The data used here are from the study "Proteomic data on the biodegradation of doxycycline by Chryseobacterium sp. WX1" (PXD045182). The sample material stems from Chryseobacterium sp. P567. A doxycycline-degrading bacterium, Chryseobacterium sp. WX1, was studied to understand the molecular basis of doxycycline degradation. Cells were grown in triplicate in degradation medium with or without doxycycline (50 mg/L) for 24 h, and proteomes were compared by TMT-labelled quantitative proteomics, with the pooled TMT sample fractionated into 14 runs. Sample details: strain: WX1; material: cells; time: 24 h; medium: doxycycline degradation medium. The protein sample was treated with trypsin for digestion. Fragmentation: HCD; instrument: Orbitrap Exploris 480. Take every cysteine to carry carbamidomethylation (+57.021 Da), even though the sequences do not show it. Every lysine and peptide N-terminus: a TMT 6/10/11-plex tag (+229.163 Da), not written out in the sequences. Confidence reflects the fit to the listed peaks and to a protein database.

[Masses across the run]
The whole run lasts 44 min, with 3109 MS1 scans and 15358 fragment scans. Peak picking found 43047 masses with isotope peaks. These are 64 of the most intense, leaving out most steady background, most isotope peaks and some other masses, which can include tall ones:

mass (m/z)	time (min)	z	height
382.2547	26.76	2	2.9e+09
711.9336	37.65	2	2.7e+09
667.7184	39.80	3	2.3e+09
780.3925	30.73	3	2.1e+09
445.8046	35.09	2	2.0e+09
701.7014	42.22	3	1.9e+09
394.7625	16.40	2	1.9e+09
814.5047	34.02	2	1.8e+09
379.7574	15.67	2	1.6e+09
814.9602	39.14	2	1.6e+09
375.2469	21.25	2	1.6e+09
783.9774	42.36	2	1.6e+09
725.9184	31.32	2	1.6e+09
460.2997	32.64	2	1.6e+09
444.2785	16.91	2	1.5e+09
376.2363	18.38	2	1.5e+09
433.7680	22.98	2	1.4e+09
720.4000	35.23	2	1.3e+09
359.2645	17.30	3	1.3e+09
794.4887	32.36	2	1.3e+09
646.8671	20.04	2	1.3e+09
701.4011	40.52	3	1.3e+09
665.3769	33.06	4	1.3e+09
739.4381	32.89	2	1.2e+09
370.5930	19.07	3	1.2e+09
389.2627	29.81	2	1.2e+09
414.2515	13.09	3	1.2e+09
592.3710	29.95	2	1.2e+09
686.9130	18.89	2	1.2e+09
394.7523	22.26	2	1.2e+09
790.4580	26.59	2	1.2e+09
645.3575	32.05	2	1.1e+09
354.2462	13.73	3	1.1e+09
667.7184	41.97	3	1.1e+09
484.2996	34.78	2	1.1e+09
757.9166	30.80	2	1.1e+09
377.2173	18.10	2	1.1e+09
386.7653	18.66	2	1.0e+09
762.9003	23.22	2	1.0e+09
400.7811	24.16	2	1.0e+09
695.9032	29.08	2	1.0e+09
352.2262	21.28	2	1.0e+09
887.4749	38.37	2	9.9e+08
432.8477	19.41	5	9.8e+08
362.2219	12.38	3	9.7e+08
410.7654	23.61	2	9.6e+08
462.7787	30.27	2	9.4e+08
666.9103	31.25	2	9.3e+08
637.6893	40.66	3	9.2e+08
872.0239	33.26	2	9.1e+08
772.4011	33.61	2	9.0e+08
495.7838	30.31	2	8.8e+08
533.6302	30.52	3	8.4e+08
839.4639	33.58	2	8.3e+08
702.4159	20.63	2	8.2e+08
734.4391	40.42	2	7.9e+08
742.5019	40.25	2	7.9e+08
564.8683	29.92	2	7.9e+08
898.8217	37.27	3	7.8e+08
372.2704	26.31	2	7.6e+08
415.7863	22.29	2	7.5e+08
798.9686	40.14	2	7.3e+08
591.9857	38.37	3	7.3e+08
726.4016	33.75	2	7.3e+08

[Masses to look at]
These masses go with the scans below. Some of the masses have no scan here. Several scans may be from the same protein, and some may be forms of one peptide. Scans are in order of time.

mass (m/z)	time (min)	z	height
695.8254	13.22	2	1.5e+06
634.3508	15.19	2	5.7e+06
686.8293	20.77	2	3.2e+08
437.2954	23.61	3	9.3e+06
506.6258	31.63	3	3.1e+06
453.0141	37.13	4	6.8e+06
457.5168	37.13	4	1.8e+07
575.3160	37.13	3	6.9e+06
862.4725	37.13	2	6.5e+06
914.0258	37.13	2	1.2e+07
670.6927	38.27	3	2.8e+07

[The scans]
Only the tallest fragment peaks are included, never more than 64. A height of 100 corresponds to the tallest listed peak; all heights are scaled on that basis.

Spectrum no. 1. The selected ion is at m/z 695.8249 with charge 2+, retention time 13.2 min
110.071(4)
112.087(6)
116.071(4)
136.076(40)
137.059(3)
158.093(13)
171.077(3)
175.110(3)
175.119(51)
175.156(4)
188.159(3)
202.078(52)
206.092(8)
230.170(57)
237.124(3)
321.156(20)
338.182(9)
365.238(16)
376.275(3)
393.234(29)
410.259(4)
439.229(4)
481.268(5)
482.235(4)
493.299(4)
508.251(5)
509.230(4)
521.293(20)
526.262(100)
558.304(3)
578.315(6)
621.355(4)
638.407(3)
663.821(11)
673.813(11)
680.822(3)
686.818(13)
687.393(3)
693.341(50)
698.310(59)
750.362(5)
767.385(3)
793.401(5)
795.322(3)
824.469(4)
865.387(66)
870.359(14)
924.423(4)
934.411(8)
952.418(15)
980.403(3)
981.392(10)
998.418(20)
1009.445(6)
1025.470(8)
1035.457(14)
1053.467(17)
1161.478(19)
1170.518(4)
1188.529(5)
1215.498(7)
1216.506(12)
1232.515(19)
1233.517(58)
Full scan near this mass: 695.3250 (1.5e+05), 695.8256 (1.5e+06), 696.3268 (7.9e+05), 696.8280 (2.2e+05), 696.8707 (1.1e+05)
Annotation:
- 112.087: imm. R-NH3
- 136.076: imm. Y
- 158.093: y1-NH3
- 175.119: y1
- 230.170: intact tag
- 321.156: y2-NH3
- 338.182: y2
- 365.238: a1
- 393.234: b1
- 439.229: y3
- 493.299: a2
- 508.251: y4-H2O
- 509.230: y4-NH3
- 521.293: b2
- 526.262: y4
- 578.315: b3
- 686.818: parent-H2O²⁺
- 693.341: b4
- 698.310: y6
- 750.362: b5
- 795.322: y7-H2O
- 865.387: b6
- 870.359: y8
- 924.423: a7
- 934.411: b7-H2O
- 952.418: b7
- 980.403: y9-H2O
- 981.392: y9-NH3
- 998.418: y9
- 1025.470: a8
- 1035.457: b8-H2O
- 1053.467: b8
Candidates:
* YQGDGDSTYR, 0.99

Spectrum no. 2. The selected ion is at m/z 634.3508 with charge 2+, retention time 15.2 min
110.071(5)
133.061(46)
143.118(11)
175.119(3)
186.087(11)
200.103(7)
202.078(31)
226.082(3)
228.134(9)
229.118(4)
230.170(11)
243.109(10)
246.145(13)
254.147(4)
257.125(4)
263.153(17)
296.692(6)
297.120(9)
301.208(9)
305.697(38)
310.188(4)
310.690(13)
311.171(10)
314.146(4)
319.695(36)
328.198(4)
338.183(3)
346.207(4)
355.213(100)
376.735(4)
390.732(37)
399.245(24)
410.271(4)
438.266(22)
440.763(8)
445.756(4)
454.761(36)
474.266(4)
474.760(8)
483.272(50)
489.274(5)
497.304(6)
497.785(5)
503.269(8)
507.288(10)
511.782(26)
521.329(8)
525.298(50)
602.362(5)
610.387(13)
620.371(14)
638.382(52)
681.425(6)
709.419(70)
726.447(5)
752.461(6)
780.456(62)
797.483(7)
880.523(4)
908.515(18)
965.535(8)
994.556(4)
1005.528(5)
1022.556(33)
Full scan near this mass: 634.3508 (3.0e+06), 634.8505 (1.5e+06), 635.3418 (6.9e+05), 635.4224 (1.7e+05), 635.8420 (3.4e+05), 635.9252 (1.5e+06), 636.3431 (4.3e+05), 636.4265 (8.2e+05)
Annotation:
- 110.071: imm. H
- 133.061: y1
- 186.087: internal-QG
- 200.103: internal-AQ
- 228.134: y2-H2O
- 229.118: y2-NH3
- 230.170: intact tag
- 243.109: internal-QGG
- 246.145: y2
- 257.125: internal-AQG
- 301.208: b1
- 314.146: internal-AQGG
- 338.183: internal-HSI
- 346.207: b5-H2O²⁺
- 355.213: b5²⁺
- 390.732: b6²⁺
- 410.271: a2
- 438.266: b2
- 445.756: b7-H2O²⁺
- 454.761: b7²⁺
- 474.266: b8-H2O²⁺
- 474.760: b8-NH3²⁺
- 483.272: b8²⁺
- 497.304: a3
- 503.269: b9-NH3²⁺
- 507.288: b3-H2O
- 511.782: b9²⁺
- 525.298: b3
- 610.387: a4
- 620.371: b4-H2O
- 638.382: b4
- 681.425: a5
- 709.419: b5
- 752.461: a6
- 780.456: b6
- 880.523: a7
- 908.515: b7
- 965.535: b8
- 994.556: a9
- 1005.528: b9-NH3
- 1022.556: b9
Candidates:
* AHSIAAQGGIN, 0.99

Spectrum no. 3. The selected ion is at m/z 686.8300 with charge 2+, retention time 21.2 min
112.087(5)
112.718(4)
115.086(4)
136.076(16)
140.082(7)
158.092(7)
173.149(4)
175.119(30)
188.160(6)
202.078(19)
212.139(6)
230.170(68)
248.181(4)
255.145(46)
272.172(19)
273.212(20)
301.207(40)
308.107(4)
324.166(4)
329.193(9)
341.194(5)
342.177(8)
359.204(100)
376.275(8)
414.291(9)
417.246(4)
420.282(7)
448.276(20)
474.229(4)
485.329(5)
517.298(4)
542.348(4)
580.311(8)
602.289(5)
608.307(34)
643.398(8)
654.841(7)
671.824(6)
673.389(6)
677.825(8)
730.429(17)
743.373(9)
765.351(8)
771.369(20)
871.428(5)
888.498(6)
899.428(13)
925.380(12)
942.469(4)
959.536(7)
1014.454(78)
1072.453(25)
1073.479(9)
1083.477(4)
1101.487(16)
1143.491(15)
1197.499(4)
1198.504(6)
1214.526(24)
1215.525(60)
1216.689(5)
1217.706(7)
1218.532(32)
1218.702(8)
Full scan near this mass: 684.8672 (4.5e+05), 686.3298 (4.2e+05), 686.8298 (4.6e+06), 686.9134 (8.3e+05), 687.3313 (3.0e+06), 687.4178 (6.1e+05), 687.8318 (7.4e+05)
Annotation:
- 112.087: imm. R-NH3
- 136.076: imm. Y
- 158.092: y1-NH3
- 175.119: y1
- 230.170: intact tag
- 255.145: y2-NH3
- 272.172: y2
- 273.212: a1
- 301.207: b1
- 308.107: internal-FC
- 341.194: y3-H2O
- 342.177: y3-NH3
- 359.204: y3
- 420.282: a2
- 448.276: b2
- 474.229: y4
- 580.311: a3
- 602.289: y5
- 608.307: b3
- 677.825: parent-H2O²⁺
- 743.373: a4
- 765.351: y6
- 771.369: b4
- 871.428: a5
- 899.428: b5
- 925.380: y7
- 1014.454: b6
- 1072.453: y8
- 1083.477: b7-H2O
- 1101.487: b7
Candidates:
* AFCYQDSPR, 0.99

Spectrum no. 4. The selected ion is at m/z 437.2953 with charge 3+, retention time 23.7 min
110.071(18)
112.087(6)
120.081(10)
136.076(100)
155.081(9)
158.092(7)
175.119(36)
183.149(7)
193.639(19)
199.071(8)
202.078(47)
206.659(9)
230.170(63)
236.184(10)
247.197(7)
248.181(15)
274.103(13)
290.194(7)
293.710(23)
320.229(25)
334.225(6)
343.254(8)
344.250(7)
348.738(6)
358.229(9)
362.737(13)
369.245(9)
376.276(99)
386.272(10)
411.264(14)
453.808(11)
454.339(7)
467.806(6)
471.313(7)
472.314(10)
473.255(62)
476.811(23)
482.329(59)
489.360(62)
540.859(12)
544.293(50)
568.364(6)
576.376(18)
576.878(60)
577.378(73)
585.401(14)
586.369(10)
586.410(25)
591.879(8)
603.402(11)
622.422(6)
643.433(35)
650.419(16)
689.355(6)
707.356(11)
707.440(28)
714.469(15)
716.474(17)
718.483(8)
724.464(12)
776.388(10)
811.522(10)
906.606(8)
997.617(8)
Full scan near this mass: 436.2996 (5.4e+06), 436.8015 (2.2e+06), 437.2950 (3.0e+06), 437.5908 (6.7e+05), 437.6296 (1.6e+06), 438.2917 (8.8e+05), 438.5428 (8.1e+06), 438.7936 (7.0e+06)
Annotation:
- 112.087: imm. R-NH3
- 193.639: b1²⁺
- 230.170: intact tag
- 290.194: b3-NH3²⁺
- 293.710: y3²⁺
- 334.225: b4²⁺
- 362.737: b5²⁺
- 376.276: y1
- 386.272: b1
- 411.264: b6²⁺
- 467.806: b7²⁺
- 482.329: b2-NH3
- 489.360: y2
- 586.410: y3
- 643.433: y4
- 650.419: b4-NH3
- 707.440: b5-NH3
- 714.469: y5
- 724.464: b5
- 811.522: y6
Candidates:
* RIPAGPLK, 0.99

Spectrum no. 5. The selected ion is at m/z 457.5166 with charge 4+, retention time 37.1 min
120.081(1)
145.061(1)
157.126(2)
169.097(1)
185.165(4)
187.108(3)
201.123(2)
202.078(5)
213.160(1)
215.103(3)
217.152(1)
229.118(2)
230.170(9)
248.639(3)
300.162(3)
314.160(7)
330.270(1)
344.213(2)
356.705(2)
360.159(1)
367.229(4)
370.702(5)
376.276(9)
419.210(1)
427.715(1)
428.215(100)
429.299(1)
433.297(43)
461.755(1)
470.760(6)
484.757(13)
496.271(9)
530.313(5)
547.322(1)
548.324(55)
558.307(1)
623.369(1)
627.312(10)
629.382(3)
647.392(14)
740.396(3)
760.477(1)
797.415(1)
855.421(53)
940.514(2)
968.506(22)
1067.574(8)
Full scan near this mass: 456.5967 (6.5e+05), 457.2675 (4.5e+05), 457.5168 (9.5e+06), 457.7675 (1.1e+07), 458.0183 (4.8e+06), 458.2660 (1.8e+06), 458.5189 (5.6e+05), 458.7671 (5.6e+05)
Annotation:
- 185.165: internal-LV-CO
- 187.108: internal-VD-CO
- 201.123: internal-LD-CO
- 213.160: internal-LV
- 215.103: internal-VD
- 217.152: y2²⁺
- 229.118: internal-LD
- 230.170: intact tag
- 248.639: b2²⁺
- 314.160: b3²⁺
- 360.159: internal-MLD
- 367.229: b1
- 370.702: b4²⁺
- 376.276: y1
- 419.210: b5-H2O²⁺
- 428.215: b5²⁺
- 433.297: y2
- 484.757: b6²⁺
- 496.271: b2
- 530.313: y3-H2O
- 548.324: y3
- 627.312: b3
- 629.382: y4-H2O
- 647.392: y4
- 740.396: b4
- 760.477: y5
- 855.421: b5
- 940.514: a6
- 968.506: b6
- 1067.574: b7
Candidates:
* HEMLDLVIVDGK, 0.99

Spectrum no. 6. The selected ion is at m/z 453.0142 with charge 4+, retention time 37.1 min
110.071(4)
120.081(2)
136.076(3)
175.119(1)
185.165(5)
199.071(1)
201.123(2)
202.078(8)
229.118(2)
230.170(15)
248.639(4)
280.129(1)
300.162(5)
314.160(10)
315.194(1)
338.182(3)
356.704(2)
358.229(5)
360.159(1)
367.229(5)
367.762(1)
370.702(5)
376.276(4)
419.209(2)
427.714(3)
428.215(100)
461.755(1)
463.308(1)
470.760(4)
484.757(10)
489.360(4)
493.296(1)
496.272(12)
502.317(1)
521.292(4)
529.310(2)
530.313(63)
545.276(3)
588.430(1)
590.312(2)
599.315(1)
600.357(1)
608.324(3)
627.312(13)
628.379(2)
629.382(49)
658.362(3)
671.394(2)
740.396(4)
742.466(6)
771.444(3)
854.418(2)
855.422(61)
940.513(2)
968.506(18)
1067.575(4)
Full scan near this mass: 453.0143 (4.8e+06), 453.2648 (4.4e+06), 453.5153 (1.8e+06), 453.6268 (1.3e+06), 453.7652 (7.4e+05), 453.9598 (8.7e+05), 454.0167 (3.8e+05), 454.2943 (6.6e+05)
Against scan 5, this peptide measures about 18.01 Da lighter. The peaks in common include that scan's b4, b4²⁺, b5, b5²⁺, b6, b6²⁺, b7 and y1. Shifted by that mass: that scan's y3 to 530.313, y4 to 629.382, y5 to 742.466.
Annotation:
- 110.071: imm. H
- 201.123: internal-LD-CO
- 229.118: internal-LD
- 230.170: intact tag
- 248.639: b2²⁺
- 314.160: b3²⁺
- 315.194: y4²⁺
- 360.159: internal-MLD
- 367.229: b1
- 370.702: b4²⁺
- 376.276: y1
- 419.209: b5-H2O²⁺
- 428.215: b5²⁺
- 484.757: b6²⁺
- 496.272: b2
- 530.313: y3
- 599.315: a3
- 627.312: b3
- 629.382: y4
- 740.396: b4
- 742.466: y5
- 855.422: b5
- 940.513: a6
- 968.506: b6
- 1067.575: b7
Candidates:
* HEMLDLVIVD[Dehydrated]GK, 0.90

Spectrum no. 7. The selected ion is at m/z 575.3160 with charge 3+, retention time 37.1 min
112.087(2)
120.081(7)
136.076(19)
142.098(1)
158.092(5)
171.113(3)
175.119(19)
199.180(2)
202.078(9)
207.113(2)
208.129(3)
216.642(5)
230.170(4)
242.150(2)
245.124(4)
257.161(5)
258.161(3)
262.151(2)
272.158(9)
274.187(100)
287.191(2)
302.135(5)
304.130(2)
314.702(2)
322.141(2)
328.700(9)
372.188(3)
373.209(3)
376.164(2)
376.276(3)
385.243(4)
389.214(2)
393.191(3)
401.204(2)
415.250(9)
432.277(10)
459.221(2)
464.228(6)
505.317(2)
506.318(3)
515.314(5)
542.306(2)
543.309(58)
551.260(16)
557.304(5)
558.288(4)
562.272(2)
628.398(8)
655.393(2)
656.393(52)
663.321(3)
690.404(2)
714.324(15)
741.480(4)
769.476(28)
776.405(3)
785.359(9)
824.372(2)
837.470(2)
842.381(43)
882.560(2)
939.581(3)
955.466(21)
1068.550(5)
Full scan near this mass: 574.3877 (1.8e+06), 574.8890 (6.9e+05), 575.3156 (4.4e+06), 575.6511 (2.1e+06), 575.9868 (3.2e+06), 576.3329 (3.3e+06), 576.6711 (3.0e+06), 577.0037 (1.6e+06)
Annotation:
- 112.087: imm. R-NH3
- 136.076: imm. Y
- 158.092: y1-NH3
- 171.113: internal-LG
- 175.119: y1
- 230.170: intact tag
- 242.150: internal-QL
- 245.124: y2-NH3
- 262.151: y2
- 287.191: b1
- 304.130: internal-AYS-H2O
- 322.141: internal-AYS
- 376.164: y3-NH3
- 393.191: y3
- 415.250: b2
- 464.228: y4
- 515.314: a3
- 543.309: b3
- 551.260: y5
- 628.398: a4
- 656.393: b4
- 714.324: y6
- 741.480: a5
- 769.476: b5
- 785.359: y7
- 824.372: y8-H2O
- 842.381: y8
- 882.560: b6
- 939.581: b7
- 955.466: y9
- 1068.550: y10
Candidates:
* GQQLLLGAYSAMSR, 0.99

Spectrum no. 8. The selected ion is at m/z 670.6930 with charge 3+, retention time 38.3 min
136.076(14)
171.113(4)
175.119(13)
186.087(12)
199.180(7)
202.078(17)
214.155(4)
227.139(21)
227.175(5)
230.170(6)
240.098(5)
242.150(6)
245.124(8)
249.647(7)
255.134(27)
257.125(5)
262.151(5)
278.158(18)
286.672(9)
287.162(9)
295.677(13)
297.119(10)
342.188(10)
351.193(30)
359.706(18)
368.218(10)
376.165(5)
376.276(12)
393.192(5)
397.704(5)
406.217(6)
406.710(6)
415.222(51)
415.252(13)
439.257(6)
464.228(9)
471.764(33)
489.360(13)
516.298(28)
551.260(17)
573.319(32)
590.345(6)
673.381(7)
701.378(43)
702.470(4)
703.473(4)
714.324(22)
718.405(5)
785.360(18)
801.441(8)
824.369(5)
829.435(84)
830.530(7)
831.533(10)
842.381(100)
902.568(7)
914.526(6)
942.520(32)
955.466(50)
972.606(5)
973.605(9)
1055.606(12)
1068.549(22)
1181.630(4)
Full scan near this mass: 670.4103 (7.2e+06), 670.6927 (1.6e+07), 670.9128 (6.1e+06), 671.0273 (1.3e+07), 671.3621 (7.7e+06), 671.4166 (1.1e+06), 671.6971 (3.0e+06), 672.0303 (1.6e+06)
Compared with scan 7, this peptide measures about 286.13 Da heavier. The peaks in common include scan 7's y3, y4, y5, y6, y7, y8, y9 and y10. Moved by the same mass: that scan's b1 to 573.319 (b4 here), b3 to 829.435 (b6 here), b4 to 942.520 (b7 here), b5 to 1055.606 (b8 here).
Annotation:
- 136.076: imm. Y
- 171.113: internal-LG
- 175.119: y1
- 186.087: internal-GQ
- 199.180: internal-LL-CO
- 214.155: internal-QL-CO
- 227.175: internal-LL
- 230.170: intact tag
- 242.150: internal-QL
- 245.124: y2-NH3
- 257.125: internal-QQ
- 262.151: y2
- 376.165: y3-NH3
- 393.192: y3
- 415.252: b2
- 464.228: y4
- 516.298: b3
- 551.260: y5
- 573.319: b4
- 673.381: a5
- 701.378: b5
- 714.324: y6
- 785.360: y7
- 801.441: a6
- 824.369: y8-H2O
- 829.435: b6
- 842.381: y8
- 914.526: a7
- 942.520: b7
- 955.466: y9
- 1055.606: b8
- 1068.549: y10
- 1181.630: y11
Candidates:
* GQTGQQLLLGAYSAMSR, 0.99

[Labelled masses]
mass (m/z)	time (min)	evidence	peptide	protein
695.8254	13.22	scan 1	YQGDGDSTYR	succinate dehydrogenase (A0A411DI48)
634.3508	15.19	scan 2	AHSIAAQGGIN	succinate dehydrogenase (A0A411DI48)
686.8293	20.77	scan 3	AFCYQDSPR	succinate dehydrogenase (A0A411DI48)
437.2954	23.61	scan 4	RIPAGPLK	succinate dehydrogenase (A0A411DI48)
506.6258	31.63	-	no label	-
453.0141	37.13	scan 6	HEMLDLVIVD[Dehydrated]GK	succinate dehydrogenase (A0A411DI48)
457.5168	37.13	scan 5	HEMLDLVIVDGK	succinate dehydrogenase (A0A411DI48)
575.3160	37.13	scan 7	GQQLLLGAYSAMSR	succinate dehydrogenase (A0A411DI48)
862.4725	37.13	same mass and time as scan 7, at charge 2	GQQLLLGAYSAMSR	succinate dehydrogenase (A0A411DI48)
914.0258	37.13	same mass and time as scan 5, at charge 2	HEMLDLVIVDGK	succinate dehydrogenase (A0A411DI48)
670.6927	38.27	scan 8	GQTGQQLLLGAYSAMSR	succinate dehydrogenase (A0A411DI48)

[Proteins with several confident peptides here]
- Scans 1, 2, 3, 4, 5, 6, 7 and 8: 7 peptides of succinate dehydrogenase (EU348_02085, A0A411DI48, Chryseobacterium indologenes). These scans cover residues 7-14, 62-70, 72-82, 87-96, 161-177 and 190-201 of its 670 residues.